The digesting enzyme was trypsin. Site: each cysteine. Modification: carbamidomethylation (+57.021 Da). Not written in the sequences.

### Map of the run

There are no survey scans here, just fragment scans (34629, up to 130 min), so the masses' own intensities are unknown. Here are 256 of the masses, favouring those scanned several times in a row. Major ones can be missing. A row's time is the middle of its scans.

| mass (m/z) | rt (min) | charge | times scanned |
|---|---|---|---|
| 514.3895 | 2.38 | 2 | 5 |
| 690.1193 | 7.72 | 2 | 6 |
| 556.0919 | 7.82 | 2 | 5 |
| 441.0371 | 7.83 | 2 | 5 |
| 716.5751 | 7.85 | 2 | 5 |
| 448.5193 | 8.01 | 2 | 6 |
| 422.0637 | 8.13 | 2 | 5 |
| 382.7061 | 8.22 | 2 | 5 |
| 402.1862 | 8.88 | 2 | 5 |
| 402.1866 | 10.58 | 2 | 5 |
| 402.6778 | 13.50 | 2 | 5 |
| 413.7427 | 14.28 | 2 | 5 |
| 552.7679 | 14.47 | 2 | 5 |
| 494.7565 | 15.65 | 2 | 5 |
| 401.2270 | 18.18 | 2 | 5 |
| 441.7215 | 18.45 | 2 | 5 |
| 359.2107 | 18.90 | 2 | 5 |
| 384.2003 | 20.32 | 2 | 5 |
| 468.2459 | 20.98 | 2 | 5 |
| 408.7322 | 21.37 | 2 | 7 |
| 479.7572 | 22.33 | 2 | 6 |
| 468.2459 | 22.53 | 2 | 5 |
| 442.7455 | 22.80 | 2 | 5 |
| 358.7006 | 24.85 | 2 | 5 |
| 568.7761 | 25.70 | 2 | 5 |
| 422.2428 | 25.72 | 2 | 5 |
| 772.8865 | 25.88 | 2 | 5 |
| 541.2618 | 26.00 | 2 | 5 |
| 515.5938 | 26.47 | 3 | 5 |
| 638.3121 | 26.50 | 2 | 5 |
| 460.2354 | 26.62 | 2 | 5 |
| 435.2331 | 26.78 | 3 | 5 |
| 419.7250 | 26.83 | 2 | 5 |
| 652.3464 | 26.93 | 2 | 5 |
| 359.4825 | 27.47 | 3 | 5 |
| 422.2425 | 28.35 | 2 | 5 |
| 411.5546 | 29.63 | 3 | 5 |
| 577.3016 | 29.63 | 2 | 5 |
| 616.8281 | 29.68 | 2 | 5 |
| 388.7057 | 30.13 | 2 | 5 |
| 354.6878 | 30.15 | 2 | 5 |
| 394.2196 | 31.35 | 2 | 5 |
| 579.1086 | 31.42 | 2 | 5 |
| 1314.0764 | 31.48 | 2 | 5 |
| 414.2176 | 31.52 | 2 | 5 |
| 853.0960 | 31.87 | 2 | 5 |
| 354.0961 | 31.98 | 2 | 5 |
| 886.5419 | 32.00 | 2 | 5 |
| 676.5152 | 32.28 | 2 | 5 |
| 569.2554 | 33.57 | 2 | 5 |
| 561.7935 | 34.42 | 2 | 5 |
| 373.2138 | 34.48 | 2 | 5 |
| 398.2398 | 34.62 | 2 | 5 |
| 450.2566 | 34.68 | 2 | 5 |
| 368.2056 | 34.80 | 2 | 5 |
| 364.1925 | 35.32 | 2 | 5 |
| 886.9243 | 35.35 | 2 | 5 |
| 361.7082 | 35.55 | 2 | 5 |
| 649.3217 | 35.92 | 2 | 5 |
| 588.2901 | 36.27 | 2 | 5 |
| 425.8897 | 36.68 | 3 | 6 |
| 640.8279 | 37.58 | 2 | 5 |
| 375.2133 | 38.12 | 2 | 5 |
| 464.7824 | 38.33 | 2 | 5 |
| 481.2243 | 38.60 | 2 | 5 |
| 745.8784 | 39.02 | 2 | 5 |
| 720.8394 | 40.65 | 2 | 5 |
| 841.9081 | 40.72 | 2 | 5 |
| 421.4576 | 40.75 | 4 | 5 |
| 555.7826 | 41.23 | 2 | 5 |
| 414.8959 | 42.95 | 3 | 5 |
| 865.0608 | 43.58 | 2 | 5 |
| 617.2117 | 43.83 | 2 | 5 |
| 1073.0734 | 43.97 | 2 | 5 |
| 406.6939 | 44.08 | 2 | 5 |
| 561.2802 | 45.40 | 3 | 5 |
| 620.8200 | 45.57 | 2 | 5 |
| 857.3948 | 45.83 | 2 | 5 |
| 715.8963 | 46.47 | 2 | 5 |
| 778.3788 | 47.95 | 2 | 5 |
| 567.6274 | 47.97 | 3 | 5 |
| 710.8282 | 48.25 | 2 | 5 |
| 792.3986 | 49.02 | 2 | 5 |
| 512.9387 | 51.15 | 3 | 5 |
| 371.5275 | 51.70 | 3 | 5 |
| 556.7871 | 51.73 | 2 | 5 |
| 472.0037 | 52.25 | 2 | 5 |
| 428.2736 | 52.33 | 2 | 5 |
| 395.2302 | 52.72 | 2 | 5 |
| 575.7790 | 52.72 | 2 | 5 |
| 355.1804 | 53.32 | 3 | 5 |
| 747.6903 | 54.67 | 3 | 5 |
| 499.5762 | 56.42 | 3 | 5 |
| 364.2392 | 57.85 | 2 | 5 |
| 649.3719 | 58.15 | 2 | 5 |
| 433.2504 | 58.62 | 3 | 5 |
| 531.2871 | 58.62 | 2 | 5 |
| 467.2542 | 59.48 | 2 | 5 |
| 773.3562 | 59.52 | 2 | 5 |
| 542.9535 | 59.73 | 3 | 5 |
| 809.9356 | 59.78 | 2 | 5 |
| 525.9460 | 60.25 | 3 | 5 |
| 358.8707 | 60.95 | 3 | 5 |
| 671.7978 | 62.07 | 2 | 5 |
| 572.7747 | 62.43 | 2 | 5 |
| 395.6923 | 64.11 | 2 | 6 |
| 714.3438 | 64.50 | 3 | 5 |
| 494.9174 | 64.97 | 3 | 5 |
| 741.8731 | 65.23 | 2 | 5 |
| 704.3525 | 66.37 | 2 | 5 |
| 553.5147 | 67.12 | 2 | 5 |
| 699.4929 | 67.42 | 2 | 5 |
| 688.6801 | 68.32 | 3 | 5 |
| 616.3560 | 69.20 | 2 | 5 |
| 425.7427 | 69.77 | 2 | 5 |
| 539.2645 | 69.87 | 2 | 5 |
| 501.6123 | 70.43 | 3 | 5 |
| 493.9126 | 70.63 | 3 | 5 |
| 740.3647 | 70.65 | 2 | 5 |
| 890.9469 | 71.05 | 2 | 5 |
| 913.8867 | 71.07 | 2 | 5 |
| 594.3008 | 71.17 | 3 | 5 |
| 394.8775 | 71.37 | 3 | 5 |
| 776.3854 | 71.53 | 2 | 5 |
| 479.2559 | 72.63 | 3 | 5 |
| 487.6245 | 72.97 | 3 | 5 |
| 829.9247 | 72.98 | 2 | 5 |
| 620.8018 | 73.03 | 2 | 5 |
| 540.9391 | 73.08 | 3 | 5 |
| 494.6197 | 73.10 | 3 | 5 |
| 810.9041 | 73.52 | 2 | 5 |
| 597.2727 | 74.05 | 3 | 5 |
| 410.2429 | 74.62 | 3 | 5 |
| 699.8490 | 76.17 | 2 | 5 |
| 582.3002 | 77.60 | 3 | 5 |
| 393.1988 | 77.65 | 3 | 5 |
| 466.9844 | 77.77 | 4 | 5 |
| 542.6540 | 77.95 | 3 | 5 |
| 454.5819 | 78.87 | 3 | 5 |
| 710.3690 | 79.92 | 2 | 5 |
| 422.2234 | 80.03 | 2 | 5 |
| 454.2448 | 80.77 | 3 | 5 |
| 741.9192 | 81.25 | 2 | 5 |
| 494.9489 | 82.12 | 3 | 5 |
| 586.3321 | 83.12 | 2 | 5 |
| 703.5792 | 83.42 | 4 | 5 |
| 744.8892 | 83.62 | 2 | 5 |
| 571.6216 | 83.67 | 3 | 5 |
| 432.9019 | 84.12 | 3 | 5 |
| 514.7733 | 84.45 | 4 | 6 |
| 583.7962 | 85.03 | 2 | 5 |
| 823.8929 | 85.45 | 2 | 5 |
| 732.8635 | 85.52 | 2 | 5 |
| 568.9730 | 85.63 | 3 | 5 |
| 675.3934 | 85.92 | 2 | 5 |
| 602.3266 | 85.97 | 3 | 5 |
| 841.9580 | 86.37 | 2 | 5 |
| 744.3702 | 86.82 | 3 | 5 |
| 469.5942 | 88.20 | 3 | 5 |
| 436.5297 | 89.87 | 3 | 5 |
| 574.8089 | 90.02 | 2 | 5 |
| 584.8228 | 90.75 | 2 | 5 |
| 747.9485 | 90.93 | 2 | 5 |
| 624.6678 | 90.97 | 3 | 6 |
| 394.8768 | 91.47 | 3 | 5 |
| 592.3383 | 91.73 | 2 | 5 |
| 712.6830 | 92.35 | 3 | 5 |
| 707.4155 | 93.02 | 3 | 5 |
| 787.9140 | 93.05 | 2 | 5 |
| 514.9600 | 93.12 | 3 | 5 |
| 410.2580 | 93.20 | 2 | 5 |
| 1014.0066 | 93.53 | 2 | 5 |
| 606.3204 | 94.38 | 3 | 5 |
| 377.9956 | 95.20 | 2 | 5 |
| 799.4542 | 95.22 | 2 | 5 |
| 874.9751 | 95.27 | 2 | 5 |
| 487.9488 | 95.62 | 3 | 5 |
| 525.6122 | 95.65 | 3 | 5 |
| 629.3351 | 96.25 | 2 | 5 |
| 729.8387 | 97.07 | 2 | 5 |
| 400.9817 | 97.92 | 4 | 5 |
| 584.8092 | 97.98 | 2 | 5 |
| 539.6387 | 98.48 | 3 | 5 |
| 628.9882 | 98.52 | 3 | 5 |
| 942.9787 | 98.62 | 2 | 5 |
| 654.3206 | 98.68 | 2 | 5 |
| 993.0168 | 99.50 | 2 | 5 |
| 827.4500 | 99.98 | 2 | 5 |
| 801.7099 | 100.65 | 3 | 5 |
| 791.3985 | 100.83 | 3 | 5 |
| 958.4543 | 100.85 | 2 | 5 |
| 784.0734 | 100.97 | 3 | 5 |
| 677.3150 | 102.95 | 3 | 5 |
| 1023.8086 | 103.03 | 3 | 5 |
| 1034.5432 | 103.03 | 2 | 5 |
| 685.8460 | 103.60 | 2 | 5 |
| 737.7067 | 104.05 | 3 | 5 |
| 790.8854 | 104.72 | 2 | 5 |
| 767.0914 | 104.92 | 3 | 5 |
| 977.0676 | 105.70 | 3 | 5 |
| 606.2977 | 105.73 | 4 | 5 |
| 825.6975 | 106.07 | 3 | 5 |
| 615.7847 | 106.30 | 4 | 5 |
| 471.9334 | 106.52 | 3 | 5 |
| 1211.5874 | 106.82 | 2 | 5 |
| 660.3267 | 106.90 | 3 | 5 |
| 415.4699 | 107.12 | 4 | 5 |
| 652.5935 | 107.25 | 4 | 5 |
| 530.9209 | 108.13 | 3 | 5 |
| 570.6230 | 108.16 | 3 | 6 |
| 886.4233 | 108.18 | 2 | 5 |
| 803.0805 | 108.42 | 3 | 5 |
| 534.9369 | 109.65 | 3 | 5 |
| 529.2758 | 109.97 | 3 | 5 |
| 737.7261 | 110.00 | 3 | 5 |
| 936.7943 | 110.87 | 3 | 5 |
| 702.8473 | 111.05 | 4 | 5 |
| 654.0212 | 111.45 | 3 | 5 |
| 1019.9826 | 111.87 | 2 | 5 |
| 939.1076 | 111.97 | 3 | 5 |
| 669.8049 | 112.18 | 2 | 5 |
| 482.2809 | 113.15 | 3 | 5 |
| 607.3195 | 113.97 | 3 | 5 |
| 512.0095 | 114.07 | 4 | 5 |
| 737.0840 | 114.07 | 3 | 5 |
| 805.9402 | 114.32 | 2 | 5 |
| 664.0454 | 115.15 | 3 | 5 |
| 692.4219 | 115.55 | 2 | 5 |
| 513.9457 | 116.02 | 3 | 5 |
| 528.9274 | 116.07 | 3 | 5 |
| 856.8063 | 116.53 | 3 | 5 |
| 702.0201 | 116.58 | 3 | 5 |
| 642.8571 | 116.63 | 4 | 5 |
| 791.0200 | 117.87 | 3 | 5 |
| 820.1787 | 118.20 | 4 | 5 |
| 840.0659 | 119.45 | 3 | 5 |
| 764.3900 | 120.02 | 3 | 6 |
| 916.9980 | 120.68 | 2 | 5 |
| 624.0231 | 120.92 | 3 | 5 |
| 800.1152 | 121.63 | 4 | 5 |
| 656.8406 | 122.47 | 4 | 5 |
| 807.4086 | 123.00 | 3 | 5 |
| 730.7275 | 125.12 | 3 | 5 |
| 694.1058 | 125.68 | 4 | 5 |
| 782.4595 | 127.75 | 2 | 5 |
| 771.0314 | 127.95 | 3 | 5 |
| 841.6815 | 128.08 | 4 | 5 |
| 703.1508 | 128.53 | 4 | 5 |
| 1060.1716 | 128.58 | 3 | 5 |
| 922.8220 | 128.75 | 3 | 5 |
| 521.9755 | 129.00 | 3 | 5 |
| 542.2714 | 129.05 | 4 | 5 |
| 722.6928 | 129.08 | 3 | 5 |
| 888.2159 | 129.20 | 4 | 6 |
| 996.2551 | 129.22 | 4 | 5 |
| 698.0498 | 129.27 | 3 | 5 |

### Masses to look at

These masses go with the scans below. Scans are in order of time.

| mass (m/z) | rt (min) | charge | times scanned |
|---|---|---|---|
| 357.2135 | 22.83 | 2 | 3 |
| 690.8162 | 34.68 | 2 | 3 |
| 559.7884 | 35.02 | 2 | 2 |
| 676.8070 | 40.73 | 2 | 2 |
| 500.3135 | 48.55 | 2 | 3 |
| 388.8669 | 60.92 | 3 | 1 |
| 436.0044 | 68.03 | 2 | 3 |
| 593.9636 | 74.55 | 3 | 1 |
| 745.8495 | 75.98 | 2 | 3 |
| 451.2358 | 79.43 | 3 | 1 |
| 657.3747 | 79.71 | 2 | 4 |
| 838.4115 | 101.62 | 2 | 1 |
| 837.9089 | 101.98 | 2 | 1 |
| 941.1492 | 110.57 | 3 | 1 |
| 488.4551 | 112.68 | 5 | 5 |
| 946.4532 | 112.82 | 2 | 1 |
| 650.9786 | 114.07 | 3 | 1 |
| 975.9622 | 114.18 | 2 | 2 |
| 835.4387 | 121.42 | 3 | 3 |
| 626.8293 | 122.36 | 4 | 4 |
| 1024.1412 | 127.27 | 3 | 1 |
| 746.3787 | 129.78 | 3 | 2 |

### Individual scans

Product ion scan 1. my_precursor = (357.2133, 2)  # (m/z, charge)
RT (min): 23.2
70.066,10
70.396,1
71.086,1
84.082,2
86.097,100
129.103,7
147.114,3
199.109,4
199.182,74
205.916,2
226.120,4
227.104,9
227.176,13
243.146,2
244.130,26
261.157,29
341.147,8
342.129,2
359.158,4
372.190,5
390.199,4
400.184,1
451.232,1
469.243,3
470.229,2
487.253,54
Top hit: ILPGGEK
Estimated probability: 45%
Fragment annotation:
70.066,10 imm P
70.396,1 ?
71.086,1 ?
84.082,2 imm K-NH3
86.097,100 imm L/I
129.103,7 y1-H2O
147.114,3 y1
199.109,4 ?
199.182,74 a2
205.916,2 ?
226.120,4 ?
227.104,9 ?
227.176,13 b2
243.146,2 ?
244.130,26 y5²⁺
261.157,29 ?
341.147,8 int PGGE
342.129,2 ?
359.158,4 ?
372.190,5 y4-H2O
390.199,4 y4
400.184,1 ?
451.232,1 ?
469.243,3 y5-H2O
470.229,2 y5-NH3
487.253,54 y5

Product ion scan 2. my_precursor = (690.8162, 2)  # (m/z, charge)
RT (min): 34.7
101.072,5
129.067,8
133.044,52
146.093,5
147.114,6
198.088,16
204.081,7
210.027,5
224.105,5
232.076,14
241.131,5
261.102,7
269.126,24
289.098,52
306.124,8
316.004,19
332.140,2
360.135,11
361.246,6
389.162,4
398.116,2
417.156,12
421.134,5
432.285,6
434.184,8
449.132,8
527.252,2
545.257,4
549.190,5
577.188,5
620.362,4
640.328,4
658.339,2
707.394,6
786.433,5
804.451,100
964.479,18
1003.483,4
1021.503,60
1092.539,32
Top hit: GACAGCPSSTATLK
Estimated probability: 99%
Fragment annotation:
101.072,5 a2
129.067,8 b2
133.044,52 imm C(cam)
146.093,5 ?
147.114,6 y1
198.088,16 ?
204.081,7 int AC-CO
210.027,5 ?
224.105,5 ?
232.076,14 int AC
241.131,5 ?
261.102,7 a3
269.126,24 ?
289.098,52 b3
306.124,8 ?
316.004,19 ?
332.140,2 a4
360.135,11 b4
361.246,6 y3
389.162,4 a5
398.116,2 ?
417.156,12 b5
421.134,5 ?
432.285,6 y4
434.184,8 ?
449.132,8 int CAGC
527.252,2 ?
545.257,4 int PSSTAT
549.190,5 a6
577.188,5 b6
620.362,4 y6
640.328,4 ?
658.339,2 ?
707.394,6 y7
786.433,5 y8-H2O
804.451,100 y8
964.479,18 y9
1003.483,4 y10-H2O
1021.503,60 y10
1092.539,32 y11

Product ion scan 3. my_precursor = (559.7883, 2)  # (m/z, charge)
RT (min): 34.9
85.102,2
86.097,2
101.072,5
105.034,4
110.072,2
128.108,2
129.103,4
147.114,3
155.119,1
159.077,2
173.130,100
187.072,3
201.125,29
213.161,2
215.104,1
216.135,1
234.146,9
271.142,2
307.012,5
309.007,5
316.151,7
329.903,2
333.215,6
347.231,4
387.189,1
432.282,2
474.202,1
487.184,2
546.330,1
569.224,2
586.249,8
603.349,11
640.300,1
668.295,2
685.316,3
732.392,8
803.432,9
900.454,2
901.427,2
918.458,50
Top hit: TVDAEGNVVSK
Estimated probability: 99%
Fragment annotation:
85.102,2 ?
86.097,2 ?
101.072,5 ?
105.034,4 ?
110.072,2 ?
128.108,2 ?
129.103,4 y1-H2O
147.114,3 y1
155.119,1 ?
159.077,2 int DA-CO
173.130,100 a2
187.072,3 int DA
201.125,29 b2
213.161,2 ?
215.104,1 int VD
216.135,1 y2-H2O
234.146,9 y2
271.142,2 int GNV
307.012,5 ?
309.007,5 ?
316.151,7 b3
329.903,2 ?
333.215,6 y3
347.231,4 ?
387.189,1 b4
432.282,2 y4
474.202,1 ?
487.184,2 ?
546.330,1 y5
569.224,2 ?
586.249,8 ?
603.349,11 y6
640.300,1 ?
668.295,2 ?
685.316,3 ?
732.392,8 y7
803.432,9 y8
900.454,2 y9-H2O
901.427,2 y9-NH3
918.458,50 y9

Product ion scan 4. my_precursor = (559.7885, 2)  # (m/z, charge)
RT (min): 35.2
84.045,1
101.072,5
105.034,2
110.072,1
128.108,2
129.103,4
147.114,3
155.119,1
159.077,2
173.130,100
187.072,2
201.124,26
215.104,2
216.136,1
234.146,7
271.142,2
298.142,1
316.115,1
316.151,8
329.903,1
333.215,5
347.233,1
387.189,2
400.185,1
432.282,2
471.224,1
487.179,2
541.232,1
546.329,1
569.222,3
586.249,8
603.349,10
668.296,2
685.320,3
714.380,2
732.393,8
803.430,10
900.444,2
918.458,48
The same precursor as scan 3 and at about the same time. Shared peaks include scan 3's y2, y3, y4, y5, y6, y7, y8 and y9.
Top hit: TVDAEGNVVSK
Estimated probability: 99%
Fragment annotation:
84.045,1 imm E-H2O
101.072,5 ?
105.034,2 ?
110.072,1 ?
128.108,2 ?
129.103,4 y1-H2O
147.114,3 y1
155.119,1 ?
159.077,2 int DA-CO
173.130,100 a2
187.072,2 int DA
201.124,26 b2
215.104,2 int VD
216.136,1 y2-H2O
234.146,7 y2
271.142,2 int GNV
298.142,1 b3-H2O
316.115,1 int DAE
316.151,8 b3
329.903,1 ?
333.215,5 y3
347.233,1 ?
387.189,2 b4
400.185,1 int EGNV
432.282,2 y4
471.224,1 ?
487.179,2 ?
541.232,1 ?
546.329,1 y5
569.222,3 ?
586.249,8 ?
603.349,10 y6
668.296,2 ?
685.320,3 ?
714.380,2 y7-H2O
732.393,8 y7
803.430,10 y8
900.444,2 y9-H2O
918.458,48 y9

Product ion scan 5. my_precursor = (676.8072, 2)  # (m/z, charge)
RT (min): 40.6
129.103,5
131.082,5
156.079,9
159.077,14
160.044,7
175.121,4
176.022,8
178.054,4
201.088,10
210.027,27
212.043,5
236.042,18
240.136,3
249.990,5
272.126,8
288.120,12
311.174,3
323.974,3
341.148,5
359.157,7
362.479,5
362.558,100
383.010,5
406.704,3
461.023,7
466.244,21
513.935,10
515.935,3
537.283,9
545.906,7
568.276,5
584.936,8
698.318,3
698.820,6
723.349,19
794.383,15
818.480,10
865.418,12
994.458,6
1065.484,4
Top hit: SAEAEAAGEAPAAAH
Estimated probability: 99%
Fragment annotation:
129.103,5 ?
131.082,5 a2
156.079,9 y1
159.077,14 b2
160.044,7 ?
175.121,4 ?
176.022,8 ?
178.054,4 ?
201.088,10 ?
210.027,27 ?
212.043,5 ?
236.042,18 ?
240.136,3 int APA
249.990,5 ?
272.126,8 int AEA
288.120,12 b3
311.174,3 int APAA
323.974,3 ?
341.148,5 b4-H2O
359.157,7 b4
362.479,5 ?
362.558,100 ?
383.010,5 ?
406.704,3 ?
461.023,7 ?
466.244,21 y5
513.935,10 ?
515.935,3 ?
537.283,9 y6
545.906,7 ?
568.276,5 ?
584.936,8 ?
698.318,3 ?
698.820,6 ?
723.349,19 y8
794.383,15 y9
818.480,10 ?
865.418,12 y10
994.458,6 y11
1065.484,4 y12

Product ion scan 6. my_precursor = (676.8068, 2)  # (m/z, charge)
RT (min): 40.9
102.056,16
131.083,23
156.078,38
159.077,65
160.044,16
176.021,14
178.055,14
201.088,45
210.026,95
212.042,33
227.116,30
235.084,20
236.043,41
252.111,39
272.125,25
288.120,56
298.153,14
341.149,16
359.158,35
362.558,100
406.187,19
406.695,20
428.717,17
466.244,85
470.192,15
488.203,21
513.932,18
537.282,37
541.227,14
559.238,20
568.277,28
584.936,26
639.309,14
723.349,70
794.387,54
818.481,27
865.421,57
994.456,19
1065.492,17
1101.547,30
Same precursor as scan 5 and at about the same time. The peaks in common include that scan's y1, y5, y6, y8, y9, y10, y11 and y12.
Top hit: SAEAEAAGEAPAAAH
Estimated probability: 99%
Fragment annotation:
102.056,16 imm E
131.083,23 a2
156.078,38 y1
159.077,65 b2
160.044,16 ?
176.021,14 ?
178.055,14 ?
201.088,45 int AE
210.026,95 ?
212.042,33 ?
227.116,30 y2
235.084,20 ?
236.043,41 ?
252.111,39 ?
272.125,25 int AEA
288.120,56 b3
298.153,14 y3
341.149,16 b4-H2O
359.158,35 b4
362.558,100 ?
406.187,19 ?
406.695,20 ?
428.717,17 ?
466.244,85 y5
470.192,15 b5-H2O
488.203,21 b5
513.932,18 ?
537.282,37 y6
541.227,14 b6-H2O
559.238,20 b6
568.277,28 ?
584.936,26 ?
639.309,14 ?
723.349,70 y8
794.387,54 y9
818.481,27 ?
865.421,57 y10
994.456,19 y11
1065.492,17 y12
1101.547,30 ?

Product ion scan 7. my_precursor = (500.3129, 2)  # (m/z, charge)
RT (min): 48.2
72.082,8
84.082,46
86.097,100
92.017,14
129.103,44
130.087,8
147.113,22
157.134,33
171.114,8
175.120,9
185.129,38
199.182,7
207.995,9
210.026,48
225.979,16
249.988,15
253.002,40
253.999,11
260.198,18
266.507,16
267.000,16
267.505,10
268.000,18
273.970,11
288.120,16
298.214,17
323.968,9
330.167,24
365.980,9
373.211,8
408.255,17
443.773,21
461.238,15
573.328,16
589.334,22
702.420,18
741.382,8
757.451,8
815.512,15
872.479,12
Top hit: LALIKGEQK
Estimated probability: 90%
Lower-ranked matches: LALLKGEQK, 10%
Fragment annotation for the leading candidate:
72.082,8 ?
84.082,46 imm K-NH3
86.097,100 imm L/I
92.017,14 ?
129.103,44 y1-H2O
130.087,8 y1-NH3
147.113,22 y1
157.134,33 a2
171.114,8 ?
175.120,9 ?
185.129,38 b2
199.182,7 ?
207.995,9 ?
210.026,48 ?
225.979,16 ?
249.988,15 ?
253.002,40 ?
253.999,11 ?
260.198,18 ?
266.507,16 ?
267.000,16 ?
267.505,10 ?
268.000,18 ?
273.970,11 ?
288.120,16 ?
298.214,17 b3
323.968,9 ?
330.167,24 ?
365.980,9 ?
373.211,8 ?
408.255,17 y7²⁺
443.773,21 y8²⁺
461.238,15 y4
573.328,16 ?
589.334,22 y5
702.420,18 y6
741.382,8 ?
757.451,8 ?
815.512,15 ?
872.479,12 ?
Probable co-eluting peptide: KDLAPTDLK (2+, m/z 500.79): y2 260.198, y5 573.328, b7 741.382, y7 757.451, y8 872.479

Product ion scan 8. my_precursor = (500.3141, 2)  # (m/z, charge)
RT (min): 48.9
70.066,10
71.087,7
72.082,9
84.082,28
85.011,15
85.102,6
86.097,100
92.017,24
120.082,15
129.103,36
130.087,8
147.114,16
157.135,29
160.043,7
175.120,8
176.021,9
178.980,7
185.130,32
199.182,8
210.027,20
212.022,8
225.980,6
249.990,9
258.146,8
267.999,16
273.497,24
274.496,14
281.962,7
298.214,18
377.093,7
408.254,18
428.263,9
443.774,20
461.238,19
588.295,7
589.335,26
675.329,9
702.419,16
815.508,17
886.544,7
The same precursor as scan 7. Shared peaks include scan 7's b2, b3, y1, y4, y5, y6, y7²⁺ and y8²⁺.
Top hit: LALIKGEQK
Estimated probability: 90%
Lower-ranked matches: LALLKGEQK, 10%
Fragment annotation for the leading candidate:
70.066,10 ?
71.087,7 ?
72.082,9 ?
84.082,28 imm K-NH3
85.011,15 ?
85.102,6 ?
86.097,100 imm L/I
92.017,24 ?
120.082,15 ?
129.103,36 y1-H2O
130.087,8 y1-NH3
147.114,16 y1
157.135,29 a2
160.043,7 ?
175.120,8 ?
176.021,9 ?
178.980,7 ?
185.130,32 b2
199.182,8 ?
210.027,20 ?
212.022,8 ?
225.980,6 ?
249.990,9 ?
258.146,8 y2-NH3
267.999,16 ?
273.497,24 ?
274.496,14 ?
281.962,7 ?
298.214,18 b3
377.093,7 ?
408.254,18 y7²⁺
428.263,9 ?
443.774,20 y8²⁺
461.238,19 y4
588.295,7 ?
589.335,26 y5
675.329,9 ?
702.419,16 y6
815.508,17 y7
886.544,7 y8

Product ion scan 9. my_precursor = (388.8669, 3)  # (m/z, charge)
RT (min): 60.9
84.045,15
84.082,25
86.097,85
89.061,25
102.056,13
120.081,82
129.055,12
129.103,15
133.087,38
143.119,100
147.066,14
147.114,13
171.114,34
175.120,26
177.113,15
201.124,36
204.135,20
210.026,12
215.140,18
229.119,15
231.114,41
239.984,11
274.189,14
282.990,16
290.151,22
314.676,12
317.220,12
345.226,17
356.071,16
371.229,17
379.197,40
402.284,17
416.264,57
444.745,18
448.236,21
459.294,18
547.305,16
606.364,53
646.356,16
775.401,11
Top hit: EFLEEDVRK
Estimated probability: 99%
Fragment annotation:
84.045,15 imm E-H2O
84.082,25 imm K-NH3
86.097,85 imm L/I
89.061,25 ?
102.056,13 a1
120.081,82 imm F
129.055,12 ?
129.103,15 y1-H2O
133.087,38 ?
143.119,100 ?
147.066,14 ?
147.114,13 y1
171.114,34 ?
175.120,26 ?
177.113,15 ?
201.124,36 ?
204.135,20 ?
210.026,12 ?
215.140,18 ?
229.119,15 ?
231.114,41 ?
239.984,11 ?
274.189,14 ?
282.990,16 ?
290.151,22 ?
314.676,12 y5-H2O²⁺
317.220,12 ?
345.226,17 ?
356.071,16 ?
371.229,17 ?
379.197,40 y6-H2O²⁺
402.284,17 y3
416.264,57 ?
444.745,18 y7²⁺
448.236,21 ?
459.294,18 ?
547.305,16 ?
606.364,53 ?
646.356,16 y5
775.401,11 y6

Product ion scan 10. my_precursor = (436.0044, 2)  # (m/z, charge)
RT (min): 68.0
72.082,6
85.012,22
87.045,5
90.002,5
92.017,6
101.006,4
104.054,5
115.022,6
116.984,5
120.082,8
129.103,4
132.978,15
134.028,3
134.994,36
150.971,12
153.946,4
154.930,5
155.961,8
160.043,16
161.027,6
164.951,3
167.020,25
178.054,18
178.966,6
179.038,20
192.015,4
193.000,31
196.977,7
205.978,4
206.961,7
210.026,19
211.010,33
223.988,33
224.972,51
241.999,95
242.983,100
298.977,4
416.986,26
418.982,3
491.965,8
Top hit: unknown

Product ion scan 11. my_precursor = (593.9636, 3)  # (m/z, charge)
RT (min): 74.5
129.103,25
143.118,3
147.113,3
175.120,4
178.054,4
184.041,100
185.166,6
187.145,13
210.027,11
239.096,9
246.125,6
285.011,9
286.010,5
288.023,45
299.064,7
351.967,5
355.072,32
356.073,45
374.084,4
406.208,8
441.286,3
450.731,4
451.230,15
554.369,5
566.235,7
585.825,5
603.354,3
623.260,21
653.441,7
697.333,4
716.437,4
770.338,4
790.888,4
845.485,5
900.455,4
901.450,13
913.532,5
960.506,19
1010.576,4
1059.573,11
Top hit: KAQILVAGDNFGCGSSR
Estimated probability: 90%
Fragment annotation:
129.103,25 ?
143.118,3 ?
147.113,3 ?
175.120,4 y1
178.054,4 ?
184.041,100 ?
185.166,6 ?
187.145,13 ?
210.027,11 ?
239.096,9 ?
246.125,6 ?
285.011,9 ?
286.010,5 ?
288.023,45 ?
299.064,7 ?
351.967,5 ?
355.072,32 ?
356.073,45 ?
374.084,4 ?
406.208,8 y4
441.286,3 b4
450.731,4 ?
451.230,15 ?
554.369,5 b5
566.235,7 y5
585.825,5 ?
603.354,3 ?
623.260,21 y6
653.441,7 b6
697.333,4 ?
716.437,4 ?
770.338,4 y7
790.888,4 y15²⁺
845.485,5 ?
900.455,4 ?
901.450,13 ?
913.532,5 ?
960.506,19 ?
1010.576,4 b10
1059.573,11 ?

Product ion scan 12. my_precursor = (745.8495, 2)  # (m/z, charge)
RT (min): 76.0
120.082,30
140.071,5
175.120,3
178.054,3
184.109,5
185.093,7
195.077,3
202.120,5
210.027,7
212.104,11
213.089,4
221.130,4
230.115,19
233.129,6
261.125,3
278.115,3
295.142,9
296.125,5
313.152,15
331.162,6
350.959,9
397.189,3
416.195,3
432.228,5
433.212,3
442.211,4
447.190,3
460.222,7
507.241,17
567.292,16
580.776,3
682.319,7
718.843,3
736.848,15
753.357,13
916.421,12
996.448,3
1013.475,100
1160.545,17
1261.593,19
Top hit: QTTFPYADYQTR
Estimated probability: 99%
Fragment annotation:
120.082,30 imm F
140.071,5 ?
175.120,3 y1
178.054,3 ?
184.109,5 ?
185.093,7 ?
195.077,3 ?
202.120,5 a2
210.027,7 ?
212.104,11 b2-H2O
213.089,4 b2-NH3
221.130,4 ?
230.115,19 b2
233.129,6 int PY-CO
261.125,3 int PY
278.115,3 ?
295.142,9 ?
296.125,5 ?
313.152,15 b3-H2O
331.162,6 b3
350.959,9 ?
397.189,3 ?
416.195,3 ?
432.228,5 ?
433.212,3 ?
442.211,4 ?
447.190,3 int PYAD
460.222,7 b4-H2O
507.241,17 y8²⁺
567.292,16 y4
580.776,3 y9²⁺
682.319,7 y5
718.843,3 ?
736.848,15 precursor-H2O²⁺
753.357,13 y6
916.421,12 y7
996.448,3 y8-NH3
1013.475,100 y8
1160.545,17 y9
1261.593,19 y10

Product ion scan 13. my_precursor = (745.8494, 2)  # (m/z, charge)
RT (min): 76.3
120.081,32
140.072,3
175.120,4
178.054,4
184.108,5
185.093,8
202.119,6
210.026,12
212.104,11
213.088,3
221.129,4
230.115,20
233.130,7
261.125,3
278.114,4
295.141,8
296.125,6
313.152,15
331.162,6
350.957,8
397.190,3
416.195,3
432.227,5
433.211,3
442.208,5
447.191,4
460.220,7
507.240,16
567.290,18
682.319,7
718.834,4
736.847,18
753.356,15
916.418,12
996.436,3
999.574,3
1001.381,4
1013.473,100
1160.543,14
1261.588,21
The same precursor as scan 12 and at about the same time. Recurring here: scan 12's y4, y5, y6, y7, y8, y8²⁺, y9 and y10.
Top hit: QTTFPYADYQTR
Estimated probability: 99%
Fragment annotation:
120.081,32 imm F
140.072,3 ?
175.120,4 y1
178.054,4 ?
184.108,5 ?
185.093,8 ?
202.119,6 a2
210.026,12 ?
212.104,11 b2-H2O
213.088,3 b2-NH3
221.129,4 ?
230.115,20 b2
233.130,7 int PY-CO
261.125,3 int PY
278.114,4 ?
295.141,8 ?
296.125,6 ?
313.152,15 b3-H2O
331.162,6 b3
350.957,8 ?
397.190,3 ?
416.195,3 ?
432.227,5 ?
433.211,3 ?
442.208,5 ?
447.191,4 int PYAD
460.220,7 b4-H2O
507.240,16 y8²⁺
567.290,18 y4
682.319,7 y5
718.834,4 ?
736.847,18 precursor-H2O²⁺
753.356,15 y6
916.418,12 y7
996.436,3 ?
999.574,3 ?
1001.381,4 ?
1013.473,100 y8
1160.543,14 y9
1261.588,21 y10

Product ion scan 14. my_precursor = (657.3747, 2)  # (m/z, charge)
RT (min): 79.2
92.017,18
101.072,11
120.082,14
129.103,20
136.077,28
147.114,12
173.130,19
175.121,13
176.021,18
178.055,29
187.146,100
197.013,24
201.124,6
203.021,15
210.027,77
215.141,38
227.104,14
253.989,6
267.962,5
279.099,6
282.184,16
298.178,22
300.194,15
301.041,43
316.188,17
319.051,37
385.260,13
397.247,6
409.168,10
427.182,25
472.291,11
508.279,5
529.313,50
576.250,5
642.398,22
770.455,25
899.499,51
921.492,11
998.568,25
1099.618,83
Top hit: TITVEQIGSPIR
Estimated probability: 99%
Fragment annotation:
92.017,18 ?
101.072,11 imm Q
120.082,14 ?
129.103,20 ?
136.077,28 ?
147.114,12 ?
173.130,19 int TV-CO
175.121,13 y1
176.021,18 ?
178.055,29 ?
187.146,100 a2
197.013,24 ?
201.124,6 int TV
203.021,15 ?
210.027,77 ?
215.141,38 b2
227.104,14 ?
253.989,6 ?
267.962,5 ?
279.099,6 ?
282.184,16 ?
298.178,22 b3-H2O
300.194,15 ?
301.041,43 ?
316.188,17 b3
319.051,37 ?
385.260,13 y3
397.247,6 b4-H2O
409.168,10 ?
427.182,25 ?
472.291,11 y4
508.279,5 ?
529.313,50 y5
576.250,5 ?
642.398,22 y6
770.455,25 y7
899.499,51 y8
921.492,11 ?
998.568,25 y9
1099.618,83 y10

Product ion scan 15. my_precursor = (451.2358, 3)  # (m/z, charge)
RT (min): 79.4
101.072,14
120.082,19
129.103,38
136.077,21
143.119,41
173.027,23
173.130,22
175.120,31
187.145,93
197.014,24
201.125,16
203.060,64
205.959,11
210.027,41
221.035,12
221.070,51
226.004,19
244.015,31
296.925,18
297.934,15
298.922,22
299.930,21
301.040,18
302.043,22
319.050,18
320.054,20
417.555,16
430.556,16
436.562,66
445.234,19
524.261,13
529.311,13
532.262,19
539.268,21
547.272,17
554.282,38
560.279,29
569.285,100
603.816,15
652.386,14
Top hit: not identified

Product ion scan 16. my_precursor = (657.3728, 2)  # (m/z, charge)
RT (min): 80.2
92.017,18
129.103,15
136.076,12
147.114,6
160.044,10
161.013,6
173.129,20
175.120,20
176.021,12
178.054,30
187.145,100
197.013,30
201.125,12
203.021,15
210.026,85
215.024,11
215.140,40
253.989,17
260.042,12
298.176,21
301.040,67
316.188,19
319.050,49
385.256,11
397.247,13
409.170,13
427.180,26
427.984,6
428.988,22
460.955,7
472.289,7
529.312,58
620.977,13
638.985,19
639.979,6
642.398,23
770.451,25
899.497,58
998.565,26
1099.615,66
The same precursor as scan 14. Shared peaks include scan 14's y3, y4, y5, y6, y7, y8, y9 and y10.
Top hit: TITVEQIGSPIR
Estimated probability: 99%
Fragment annotation:
92.017,18 ?
129.103,15 ?
136.076,12 ?
147.114,6 ?
160.044,10 ?
161.013,6 ?
173.129,20 int TV-CO
175.120,20 y1
176.021,12 ?
178.054,30 ?
187.145,100 a2
197.013,30 ?
201.125,12 int TV
203.021,15 ?
210.026,85 ?
215.024,11 ?
215.140,40 b2
253.989,17 ?
260.042,12 ?
298.176,21 b3-H2O
301.040,67 ?
316.188,19 b3
319.050,49 ?
385.256,11 y3
397.247,13 b4-H2O
409.170,13 ?
427.180,26 ?
427.984,6 ?
428.988,22 ?
460.955,7 ?
472.289,7 y4
529.312,58 y5
620.977,13 ?
638.985,19 ?
639.979,6 ?
642.398,23 y6
770.451,25 y7
899.497,58 y8
998.565,26 y9
1099.615,66 y10

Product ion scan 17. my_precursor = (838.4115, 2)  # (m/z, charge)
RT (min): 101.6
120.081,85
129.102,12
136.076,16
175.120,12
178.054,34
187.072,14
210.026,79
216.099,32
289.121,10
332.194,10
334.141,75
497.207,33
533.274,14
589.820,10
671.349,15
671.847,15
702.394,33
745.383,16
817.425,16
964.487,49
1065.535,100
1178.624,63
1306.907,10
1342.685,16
Top hit: DAFYLTFDNKEVGR via the M+1 peak
Estimated probability: 99%
Fragment annotation:
120.081,85 imm F
129.102,12 ?
136.076,16 imm Y
175.120,12 y1
178.054,34 ?
187.072,14 b2
210.026,79 ?
216.099,32 ?
289.121,10 ?
332.194,10 ?
334.141,75 b3
497.207,33 b4
533.274,14 y9²⁺
589.820,10 y10²⁺
671.349,15 y11²⁺
671.847,15 y11²⁺ iso1
702.394,33 y6
745.383,16 ?
817.425,16 y7
964.487,49 y8
1065.535,100 y9
1178.624,63 y10
1306.907,10 ?
1342.685,16 ?

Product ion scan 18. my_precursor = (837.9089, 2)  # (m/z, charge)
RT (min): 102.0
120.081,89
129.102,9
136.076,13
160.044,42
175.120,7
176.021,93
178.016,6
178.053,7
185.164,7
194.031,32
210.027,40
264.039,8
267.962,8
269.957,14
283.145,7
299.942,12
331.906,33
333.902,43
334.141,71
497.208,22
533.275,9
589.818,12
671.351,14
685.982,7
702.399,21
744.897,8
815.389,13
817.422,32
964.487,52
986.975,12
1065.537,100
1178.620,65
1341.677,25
Top hit: DAFYLTFDNKEVGR
Estimated probability: 90%
Lower-ranked matches: DAFYITFDNKEVGR, 10%
Fragment annotation for the leading candidate:
120.081,89 imm F
129.102,9 ?
136.076,13 imm Y
160.044,42 ?
175.120,7 y1
176.021,93 ?
178.016,6 ?
178.053,7 ?
185.164,7 ?
194.031,32 ?
210.027,40 ?
264.039,8 ?
267.962,8 ?
269.957,14 ?
283.145,7 ?
299.942,12 ?
331.906,33 ?
333.902,43 ?
334.141,71 b3
497.208,22 b4
533.275,9 y9²⁺
589.818,12 y10²⁺
671.351,14 y11²⁺
685.982,7 ?
702.399,21 y6
744.897,8 ?
815.389,13 ?
817.422,32 y7
964.487,52 y8
986.975,12 ?
1065.537,100 y9
1178.620,65 y10
1341.677,25 y11

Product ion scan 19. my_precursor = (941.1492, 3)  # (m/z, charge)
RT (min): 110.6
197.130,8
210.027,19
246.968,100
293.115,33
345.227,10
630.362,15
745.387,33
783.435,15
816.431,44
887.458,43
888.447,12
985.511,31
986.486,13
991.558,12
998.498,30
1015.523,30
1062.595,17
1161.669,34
Top hit: LLAADGHTIVAVSDSEGAVQAAN(+0.98)GLDLGR
Estimated probability: 90%
Fragment annotation:
197.130,8 ?
210.027,19 ?
246.968,100 ?
293.115,33 ?
345.227,10 y3
630.362,15 y6
745.387,33 y7
783.435,15 ?
816.431,44 y8
887.458,43 y9
888.447,12 ?
985.511,31 ?
986.486,13 ?
991.558,12 b10
998.498,30 y10-NH3
1015.523,30 y10
1062.595,17 b11
1161.669,34 b12

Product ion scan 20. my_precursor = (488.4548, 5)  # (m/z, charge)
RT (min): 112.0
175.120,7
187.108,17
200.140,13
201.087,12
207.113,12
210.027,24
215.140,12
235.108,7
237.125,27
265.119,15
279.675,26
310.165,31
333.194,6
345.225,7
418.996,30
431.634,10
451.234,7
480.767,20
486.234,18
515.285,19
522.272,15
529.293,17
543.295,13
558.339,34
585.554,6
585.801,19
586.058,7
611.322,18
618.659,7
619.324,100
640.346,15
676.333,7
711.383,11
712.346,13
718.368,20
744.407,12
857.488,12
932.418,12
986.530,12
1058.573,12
Top hit: VDVRDPEGYKGYVAAAKPAFER
Estimated probability: 90%
Fragment annotation:
175.120,7 y1
187.108,17 a2
200.140,13 ?
201.087,12 ?
207.113,12 ?
210.027,24 ?
215.140,12 ?
235.108,7 ?
237.125,27 ?
265.119,15 ?
279.675,26 ?
310.165,31 y5²⁺
333.194,6 ?
345.225,7 ?
418.996,30 ?
431.634,10 ?
451.234,7 y3
480.767,20 y9²⁺
486.234,18 int DVRD
515.285,19 ?
522.272,15 y4
529.293,17 ?
543.295,13 y15³⁺
558.339,34 ?
585.554,6 ?
585.801,19 ?
586.058,7 ?
611.322,18 ?
618.659,7 y17³⁺
619.324,100 y5
640.346,15 y12²⁺
676.333,7 ?
711.383,11 ?
712.346,13 ?
718.368,20 ?
744.407,12 ?
857.488,12 ?
932.418,12 ?
986.530,12 ?
1058.573,12 ?
Probable co-eluting peptide: VKDTAITYAELADPKWK (4+, m/z 488.02): y2 333.194, b5 515.285, y4 558.339, y6 744.407, y7 857.488, y8 986.530

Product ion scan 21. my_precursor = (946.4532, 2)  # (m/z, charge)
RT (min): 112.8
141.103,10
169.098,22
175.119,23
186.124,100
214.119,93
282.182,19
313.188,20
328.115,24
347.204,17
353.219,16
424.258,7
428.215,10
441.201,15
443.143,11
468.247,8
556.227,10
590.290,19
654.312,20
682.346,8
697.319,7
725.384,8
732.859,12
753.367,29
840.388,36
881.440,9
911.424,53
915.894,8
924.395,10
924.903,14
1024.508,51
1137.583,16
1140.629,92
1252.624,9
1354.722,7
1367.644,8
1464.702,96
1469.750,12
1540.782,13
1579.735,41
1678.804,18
Top hit: NVVDPDDIIASYGADTAR
Estimated probability: 99%
Fragment annotation:
141.103,10 ?
169.098,22 ?
175.119,23 y1
186.124,100 a2
214.119,93 b2
282.182,19 ?
313.188,20 b3
328.115,24 int DPD
347.204,17 y3
353.219,16 ?
424.258,7 ?
428.215,10 b4
441.201,15 int PDDI
443.143,11 int DPDD
468.247,8 ?
556.227,10 ?
590.290,19 y6
654.312,20 ?
682.346,8 ?
697.319,7 ?
725.384,8 ?
732.859,12 y14²⁺
753.367,29 ?
840.388,36 y8
881.440,9 ?
911.424,53 y9
915.894,8 ?
924.395,10 ?
924.903,14 ?
1024.508,51 y10
1137.583,16 y11
1140.629,92 ?
1252.624,9 y12
1354.722,7 ?
1367.644,8 y13
1464.702,96 y14
1469.750,12 ?
1540.782,13 ?
1579.735,41 y15
1678.804,18 y16

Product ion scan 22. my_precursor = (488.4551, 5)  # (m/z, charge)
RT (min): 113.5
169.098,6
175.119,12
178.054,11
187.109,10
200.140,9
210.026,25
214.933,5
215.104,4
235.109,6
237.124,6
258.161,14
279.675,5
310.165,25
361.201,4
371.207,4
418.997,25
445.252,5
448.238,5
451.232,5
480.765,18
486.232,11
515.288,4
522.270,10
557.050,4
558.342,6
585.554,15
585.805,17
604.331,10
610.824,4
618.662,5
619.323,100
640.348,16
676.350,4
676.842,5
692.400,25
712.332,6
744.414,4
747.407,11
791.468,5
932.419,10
Same precursor as scan 20. Recurring here: scan 20's y1, y3, y4, y5, y5²⁺, y9²⁺, y12²⁺ and y17³⁺.
Top hit: VDVRDPEGYKGYVAAAKPAFER
Estimated probability: 90%
Fragment annotation:
169.098,6 int PA
175.119,12 y1
178.054,11 ?
187.109,10 a2
200.140,9 int AK
210.026,25 ?
214.933,5 ?
215.104,4 b2
235.109,6 ?
237.124,6 ?
258.161,14 ?
279.675,5 ?
310.165,25 y5²⁺
361.201,4 ?
371.207,4 int DVR
418.997,25 ?
445.252,5 y8²⁺
448.238,5 ?
451.232,5 y3
480.765,18 y9²⁺
486.232,11 int DVRD
515.288,4 ?
522.270,10 y4
557.050,4 ?
558.342,6 ?
585.554,15 ?
585.805,17 ?
604.331,10 ?
610.824,4 ?
618.662,5 y17³⁺
619.323,100 y5
640.348,16 y12²⁺
676.350,4 ?
676.842,5 ?
692.400,25 ?
712.332,6 ?
744.414,4 ?
747.407,11 y6
791.468,5 ?
932.419,10 ?

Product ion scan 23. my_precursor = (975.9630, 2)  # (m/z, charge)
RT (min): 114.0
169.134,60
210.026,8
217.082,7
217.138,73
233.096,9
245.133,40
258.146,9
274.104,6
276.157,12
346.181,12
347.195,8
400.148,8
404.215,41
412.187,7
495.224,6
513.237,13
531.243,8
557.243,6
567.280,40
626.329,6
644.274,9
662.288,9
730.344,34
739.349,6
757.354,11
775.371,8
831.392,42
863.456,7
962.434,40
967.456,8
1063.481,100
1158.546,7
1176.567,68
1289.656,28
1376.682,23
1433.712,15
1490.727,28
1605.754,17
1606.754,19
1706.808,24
Top hit: LMTDGGSLLTMTYYGAEK
Estimated probability: 99%
Fragment annotation:
169.134,60 ?
210.026,8 ?
217.082,7 int TD
217.138,73 a2
233.096,9 int MT
245.133,40 b2
258.146,9 y2-H2O
274.104,6 int TDG
276.157,12 y2
346.181,12 b3
347.195,8 y3
400.148,8 ?
404.215,41 y4
412.187,7 ?
495.224,6 ?
513.237,13 ?
531.243,8 ?
557.243,6 b6-H2O
567.280,40 y5
626.329,6 ?
644.274,9 b7-H2O
662.288,9 b7
730.344,34 y6
739.349,6 ?
757.354,11 b8-H2O
775.371,8 b8
831.392,42 y7
863.456,7 ?
962.434,40 y8
967.456,8 precursor-NH3²⁺
1063.481,100 y9
1158.546,7 y10-H2O
1176.567,68 y10
1289.656,28 y11
1376.682,23 y12
1433.712,15 y13
1490.727,28 y14
1605.754,17 y15
1606.754,19 y15 iso1
1706.808,24 y16

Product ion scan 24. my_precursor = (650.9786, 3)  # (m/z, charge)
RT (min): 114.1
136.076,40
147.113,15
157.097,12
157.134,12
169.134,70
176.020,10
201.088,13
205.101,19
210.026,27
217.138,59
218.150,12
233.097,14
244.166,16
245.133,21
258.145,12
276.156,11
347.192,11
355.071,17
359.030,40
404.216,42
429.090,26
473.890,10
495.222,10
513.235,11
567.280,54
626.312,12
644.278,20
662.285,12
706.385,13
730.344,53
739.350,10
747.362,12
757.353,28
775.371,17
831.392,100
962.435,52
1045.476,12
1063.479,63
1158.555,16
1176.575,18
Same neutral mass as scan 23, at another charge and at about the same time. Shared peaks include scan 23's y3, y4, y5, y6, y7, y8, y9 and y10.
Top hit: LMTDGGSLLTMTYYGAEK
Estimated probability: 99%
Fragment annotation:
136.076,40 imm Y
147.113,15 y1
157.097,12 ?
157.134,12 ?
169.134,70 ?
176.020,10 ?
201.088,13 int AE
205.101,19 int MT-CO
210.026,27 ?
217.138,59 a2
218.150,12 ?
233.097,14 int MT
244.166,16 ?
245.133,21 b2
258.145,12 y2-H2O
276.156,11 y2
347.192,11 y3
355.071,17 ?
359.030,40 ?
404.216,42 y4
429.090,26 ?
473.890,10 ?
495.222,10 ?
513.235,11 ?
567.280,54 y5
626.312,12 ?
644.278,20 b7-H2O
662.285,12 b7
706.385,13 ?
730.344,53 y6
739.350,10 ?
747.362,12 ?
757.353,28 b8-H2O
775.371,17 b8
831.392,100 y7
962.435,52 y8
1045.476,12 y9-H2O
1063.479,63 y9
1158.555,16 y10-H2O
1176.575,18 y10

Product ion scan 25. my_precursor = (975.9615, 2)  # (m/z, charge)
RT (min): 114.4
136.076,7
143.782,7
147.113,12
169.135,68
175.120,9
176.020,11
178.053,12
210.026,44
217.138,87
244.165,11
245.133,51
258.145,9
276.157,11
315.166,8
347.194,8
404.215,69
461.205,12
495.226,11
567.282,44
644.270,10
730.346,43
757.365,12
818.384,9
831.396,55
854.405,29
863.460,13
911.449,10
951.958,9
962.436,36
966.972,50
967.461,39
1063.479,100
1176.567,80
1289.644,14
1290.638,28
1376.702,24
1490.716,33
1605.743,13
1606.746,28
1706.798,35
The same precursor as scan 23 and at about the same time. Recurring here: that scan's y8, y9, y10, y11, y12, y14, y15 and y16.
Top hit: LMTDGGSLLTMTYYGAEK
Estimated probability: 99%
Fragment annotation:
136.076,7 imm Y
143.782,7 ?
147.113,12 y1
169.135,68 ?
175.120,9 ?
176.020,11 ?
178.053,12 ?
210.026,44 ?
217.138,87 a2
244.165,11 ?
245.133,51 b2
258.145,9 y2-H2O
276.157,11 y2
315.166,8 int GGSL
347.194,8 y3
404.215,69 y4
461.205,12 b4
495.226,11 ?
567.282,44 y5
644.270,10 b7-H2O
730.346,43 y6
757.365,12 b8-H2O
818.384,9 ?
831.396,55 y7
854.405,29 ?
863.460,13 ?
911.449,10 ?
951.958,9 ?
962.436,36 y8
966.972,50 precursor-H2O²⁺
967.461,39 precursor-NH3²⁺
1063.479,100 y9
1176.567,80 y10
1289.644,14 y11
1290.638,28 ?
1376.702,24 y12
1490.716,33 y14
1605.743,13 y15
1606.746,28 ?
1706.798,35 y16

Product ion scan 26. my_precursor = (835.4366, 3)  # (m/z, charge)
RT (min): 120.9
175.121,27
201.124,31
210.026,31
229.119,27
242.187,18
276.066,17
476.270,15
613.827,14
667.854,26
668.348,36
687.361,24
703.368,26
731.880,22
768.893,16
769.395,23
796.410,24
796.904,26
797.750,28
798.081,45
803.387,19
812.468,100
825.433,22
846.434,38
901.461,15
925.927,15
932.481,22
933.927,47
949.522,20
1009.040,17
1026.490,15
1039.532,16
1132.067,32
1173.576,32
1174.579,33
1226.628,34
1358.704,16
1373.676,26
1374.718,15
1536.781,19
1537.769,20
Top hit: IKADNVDVIYFGGYHPEGGLLAR
Estimated probability: 90%
Fragment annotation:
175.121,27 y1
201.124,31 ?
210.026,31 ?
229.119,27 ?
242.187,18 b2
276.066,17 ?
476.270,15 b9-NH3²⁺
613.827,14 y12²⁺
667.854,26 ?
668.348,36 b12²⁺
687.361,24 y13²⁺
703.368,26 ?
731.880,22 ?
768.893,16 y14²⁺
769.395,23 b14-H2O²⁺
796.410,24 ?
796.904,26 ?
797.750,28 y22³⁺
798.081,45 y22³⁺ iso1
803.387,19 ?
812.468,100 y8
825.433,22 y15²⁺
846.434,38 ?
901.461,15 ?
925.927,15 ?
932.481,22 y17²⁺
933.927,47 ?
949.522,20 y9
1009.040,17 ?
1026.490,15 ?
1039.532,16 ?
1132.067,32 y21²⁺
1173.576,32 ?
1174.579,33 ?
1226.628,34 y12
1358.704,16 ?
1373.676,26 y13
1374.718,15 b13-H2O
1536.781,19 y14
1537.769,20 b14-H2O

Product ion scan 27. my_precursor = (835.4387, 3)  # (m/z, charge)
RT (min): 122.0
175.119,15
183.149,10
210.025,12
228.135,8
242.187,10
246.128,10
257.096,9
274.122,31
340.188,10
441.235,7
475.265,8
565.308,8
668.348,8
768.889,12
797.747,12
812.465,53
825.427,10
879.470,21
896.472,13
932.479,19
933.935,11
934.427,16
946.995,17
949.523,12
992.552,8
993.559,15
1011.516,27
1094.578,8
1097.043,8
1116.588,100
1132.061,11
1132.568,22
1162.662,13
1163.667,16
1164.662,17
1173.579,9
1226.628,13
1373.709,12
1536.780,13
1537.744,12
Same precursor as scan 26. Shared peaks include scan 26's y9, y12, y14, y14²⁺, y15²⁺, y17²⁺, y21²⁺ and y22³⁺.
Top hit: IKADNVDVIYFGGYHPEGGLLAR
Estimated probability: 90%
Fragment annotation:
175.119,15 y1
183.149,10 ?
210.025,12 ?
228.135,8 int GGL
242.187,10 b2
246.128,10 ?
257.096,9 ?
274.122,31 ?
340.188,10 ?
441.235,7 ?
475.265,8 y9²⁺
565.308,8 ?
668.348,8 b12²⁺
768.889,12 y14²⁺
797.747,12 y22³⁺
812.465,53 y8
825.427,10 y15²⁺
879.470,21 ?
896.472,13 ?
932.479,19 y17²⁺
933.935,11 ?
934.427,16 ?
946.995,17 ?
949.523,12 y9
992.552,8 ?
993.559,15 ?
1011.516,27 ?
1094.578,8 y10-H2O
1097.043,8 ?
1116.588,100 ?
1132.061,11 y21²⁺
1132.568,22 y21²⁺ iso1
1162.662,13 ?
1163.667,16 ?
1164.662,17 ?
1173.579,9 ?
1226.628,13 y12
1373.709,12 y13
1536.780,13 y14
1537.744,12 ?

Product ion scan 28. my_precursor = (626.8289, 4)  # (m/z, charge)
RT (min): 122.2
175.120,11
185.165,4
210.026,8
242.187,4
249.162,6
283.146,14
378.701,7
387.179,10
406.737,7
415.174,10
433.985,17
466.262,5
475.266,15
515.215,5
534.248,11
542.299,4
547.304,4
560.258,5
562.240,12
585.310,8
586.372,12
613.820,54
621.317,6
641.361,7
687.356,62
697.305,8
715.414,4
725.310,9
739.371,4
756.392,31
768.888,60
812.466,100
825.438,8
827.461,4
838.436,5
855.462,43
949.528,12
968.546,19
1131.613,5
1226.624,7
Same neutral mass as scan 26, at another charge. The peaks in common include that scan's y1, y8, y9, y12, y12²⁺, y13²⁺, y14²⁺ and y15²⁺.
Top hit: IKADNVDVIYFGGYHPEGGLLAR
Estimated probability: 99%
Fragment annotation:
175.120,11 y1
185.165,4 ?
210.026,8 ?
242.187,4 b2
249.162,6 ?
283.146,14 ?
378.701,7 b7²⁺
387.179,10 ?
406.737,7 y8²⁺
415.174,10 int GGYH
433.985,17 ?
466.262,5 y9-H2O²⁺
475.266,15 y9²⁺
515.215,5 ?
534.248,11 ?
542.299,4 b5
547.304,4 ?
560.258,5 ?
562.240,12 ?
585.310,8 y11²⁺
586.372,12 y6
613.820,54 y12²⁺
621.317,6 ?
641.361,7 b6
687.356,62 y13²⁺
697.305,8 ?
715.414,4 y7
725.310,9 ?
739.371,4 b7-NH3
756.392,31 b7
768.888,60 y14²⁺
812.466,100 y8
825.438,8 y15²⁺
827.461,4 a8
838.436,5 b8-NH3
855.462,43 b8
949.528,12 y9
968.546,19 b9
1131.613,5 b10
1226.624,7 y12

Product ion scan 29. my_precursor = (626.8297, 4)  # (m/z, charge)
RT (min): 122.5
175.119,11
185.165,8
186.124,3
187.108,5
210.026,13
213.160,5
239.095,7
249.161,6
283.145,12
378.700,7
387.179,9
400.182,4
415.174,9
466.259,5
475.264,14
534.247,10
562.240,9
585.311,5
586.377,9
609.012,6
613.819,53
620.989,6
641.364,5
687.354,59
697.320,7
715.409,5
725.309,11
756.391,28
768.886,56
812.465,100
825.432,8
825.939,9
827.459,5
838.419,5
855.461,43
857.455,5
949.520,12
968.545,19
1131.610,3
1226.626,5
Same neutral mass as scan 26, at another charge, but 2 min later. Shared peaks include scan 26's y1, y8, y9, y12, y12²⁺, y13²⁺, y14²⁺ and y15²⁺.
Top hit: IKADNVDVIYFGGYHPEGGLLAR
Estimated probability: 99%
Fragment annotation:
175.119,11 y1
185.165,8 int VI-CO
186.124,3 ?
187.108,5 ?
210.026,13 ?
213.160,5 int VI
239.095,7 ?
249.161,6 ?
283.145,12 ?
378.700,7 b7²⁺
387.179,9 ?
400.182,4 int ADNV
415.174,9 int GGYH
466.259,5 y9-H2O²⁺
475.264,14 y9²⁺
534.247,10 ?
562.240,9 ?
585.311,5 y11²⁺
586.377,9 ?
609.012,6 ?
613.819,53 y12²⁺
620.989,6 ?
641.364,5 b6
687.354,59 y13²⁺
697.320,7 ?
715.409,5 y7
725.309,11 ?
756.391,28 b7
768.886,56 y14²⁺
812.465,100 y8
825.432,8 y15²⁺
825.939,9 y15²⁺ iso1
827.459,5 ?
838.419,5 ?
855.461,43 b8
857.455,5 ?
949.520,12 y9
968.545,19 b9
1131.610,3 b10
1226.626,5 y12

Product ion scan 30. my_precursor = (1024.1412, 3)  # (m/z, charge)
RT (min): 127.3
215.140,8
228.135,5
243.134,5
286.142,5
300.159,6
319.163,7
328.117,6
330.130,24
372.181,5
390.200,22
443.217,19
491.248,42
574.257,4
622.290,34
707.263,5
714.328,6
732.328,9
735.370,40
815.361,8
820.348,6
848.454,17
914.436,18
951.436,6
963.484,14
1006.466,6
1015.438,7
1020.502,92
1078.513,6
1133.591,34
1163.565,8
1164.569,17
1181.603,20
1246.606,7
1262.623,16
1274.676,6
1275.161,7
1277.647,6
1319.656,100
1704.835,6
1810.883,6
Top hit: AEELMGTTVYGADDANIGEIGDILMTADGK
Estimated probability: 99%
Fragment annotation:
215.140,8 int EL-CO
228.135,5 int NI
243.134,5 int EL
286.142,5 int IGD
300.159,6 int IGE
319.163,7 y3
328.117,6 ?
330.130,24 b3
372.181,5 ?
390.200,22 y4
443.217,19 b4
491.248,42 y5
574.257,4 b5
622.290,34 y6
707.263,5 ?
714.328,6 ?
732.328,9 b7
735.370,40 y7
815.361,8 b8-H2O
820.348,6 ?
848.454,17 y8
914.436,18 b9-H2O
951.436,6 y19-NH3²⁺
963.484,14 y9
1006.466,6 ?
1015.438,7 ?
1020.502,92 y10
1078.513,6 ?
1133.591,34 y11
1163.565,8 ?
1164.569,17 ?
1181.603,20 ?
1246.606,7 ?
1262.623,16 y12
1274.676,6 ?
1275.161,7 ?
1277.647,6 ?
1319.656,100 y13
1704.835,6 ?
1810.883,6 ?

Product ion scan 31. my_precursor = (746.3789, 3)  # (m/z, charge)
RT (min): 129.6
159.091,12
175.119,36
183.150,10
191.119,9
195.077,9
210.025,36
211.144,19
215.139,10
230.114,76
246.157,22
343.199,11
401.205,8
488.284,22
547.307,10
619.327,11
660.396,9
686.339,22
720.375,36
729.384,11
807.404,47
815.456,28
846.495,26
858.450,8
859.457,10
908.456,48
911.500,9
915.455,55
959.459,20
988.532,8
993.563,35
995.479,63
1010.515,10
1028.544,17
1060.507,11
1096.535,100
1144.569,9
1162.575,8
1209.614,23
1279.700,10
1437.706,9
Top hit: TQIGTDLADIITSTSTMLEAR
Estimated probability: 90%
Fragment annotation:
159.091,12 ?
175.119,36 y1
183.150,10 ?
191.119,9 ?
195.077,9 ?
210.025,36 ?
211.144,19 ?
215.139,10 int IT
230.114,76 b2
246.157,22 y2
343.199,11 b3
401.205,8 int TDLA
488.284,22 y4
547.307,10 ?
619.327,11 y5
660.396,9 ?
686.339,22 ?
720.375,36 y6
729.384,11 b7
807.404,47 y7
815.456,28 ?
846.495,26 ?
858.450,8 ?
859.457,10 ?
908.456,48 y8
911.500,9 ?
915.455,55 b9
959.459,20 ?
988.532,8 ?
993.563,35 ?
995.479,63 y9
1010.515,10 b10-H2O
1028.544,17 b10
1060.507,11 ?
1096.535,100 y10
1144.569,9 ?
1162.575,8 ?
1209.614,23 y11
1279.700,10 ?
1437.706,9 ?

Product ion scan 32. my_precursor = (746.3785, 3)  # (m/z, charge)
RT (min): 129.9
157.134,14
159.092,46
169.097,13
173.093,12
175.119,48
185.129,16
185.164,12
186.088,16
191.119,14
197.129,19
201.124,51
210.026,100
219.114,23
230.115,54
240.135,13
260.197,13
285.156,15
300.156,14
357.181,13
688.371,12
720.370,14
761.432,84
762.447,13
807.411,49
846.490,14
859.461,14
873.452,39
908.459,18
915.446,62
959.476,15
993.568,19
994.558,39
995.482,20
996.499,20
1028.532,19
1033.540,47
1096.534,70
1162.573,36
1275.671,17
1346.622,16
Same precursor as scan 31 and at about the same time. The peaks in common include that scan's b9, b10, y1, y6, y7, y8, y9 and y10.
Top hit: TQIGTDLADIITSTSTMLEAR
Estimated probability: 90%
Fragment annotation:
157.134,14 ?
159.092,46 ?
169.097,13 ?
173.093,12 ?
175.119,48 y1
185.129,16 ?
185.164,12 ?
186.088,16 ?
191.119,14 ?
197.129,19 ?
201.124,51 ?
210.026,100 ?
219.114,23 ?
230.115,54 b2
240.135,13 ?
260.197,13 ?
285.156,15 ?
300.156,14 int DLA
357.181,13 ?
688.371,12 ?
720.370,14 y6
761.432,84 ?
762.447,13 ?
807.411,49 y7
846.490,14 ?
859.461,14 ?
873.452,39 ?
908.459,18 y8
915.446,62 b9
959.476,15 ?
993.568,19 ?
994.558,39 ?
995.482,20 y9
996.499,20 ?
1028.532,19 b10
1033.540,47 ?
1096.534,70 y10
1162.573,36 ?
1275.671,17 ?
1346.622,16 ?

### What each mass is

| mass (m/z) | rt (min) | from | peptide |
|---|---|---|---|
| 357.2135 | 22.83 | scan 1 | ILPGGEK (only a guess) |
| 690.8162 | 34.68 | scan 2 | GACAGCPSSTATLK |
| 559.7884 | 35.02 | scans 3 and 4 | TVDAEGNVVSK |
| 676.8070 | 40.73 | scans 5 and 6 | SAEAEAAGEAPAAAH |
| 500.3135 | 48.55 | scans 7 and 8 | LALIKGEQK |
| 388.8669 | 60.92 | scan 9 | EFLEEDVRK |
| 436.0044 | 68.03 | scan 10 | not assigned |
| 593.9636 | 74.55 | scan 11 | KAQILVAGDNFGCGSSR |
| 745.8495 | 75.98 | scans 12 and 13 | QTTFPYADYQTR |
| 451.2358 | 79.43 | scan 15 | not assigned |
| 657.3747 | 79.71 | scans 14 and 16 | TITVEQIGSPIR |
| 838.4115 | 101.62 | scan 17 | DAFYLTFDNKEVGR via the M+1 peak |
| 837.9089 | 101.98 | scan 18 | DAFYLTFDNKEVGR |
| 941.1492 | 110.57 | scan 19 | LLAADGHTIVAVSDSEGAVQAAN(+0.98)GLDLGR |
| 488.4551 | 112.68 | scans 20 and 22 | VDVRDPEGYKGYVAAAKPAFER |
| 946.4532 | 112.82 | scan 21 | NVVDPDDIIASYGADTAR |
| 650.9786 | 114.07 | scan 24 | LMTDGGSLLTMTYYGAEK |
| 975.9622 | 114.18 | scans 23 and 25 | LMTDGGSLLTMTYYGAEK |
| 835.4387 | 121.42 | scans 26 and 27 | IKADNVDVIYFGGYHPEGGLLAR |
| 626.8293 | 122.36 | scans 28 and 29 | IKADNVDVIYFGGYHPEGGLLAR |
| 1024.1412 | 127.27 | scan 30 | AEELMGTTVYGADDANIGEIGDILMTADGK |
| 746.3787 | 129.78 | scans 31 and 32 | TQIGTDLADIITSTSTMLEAR |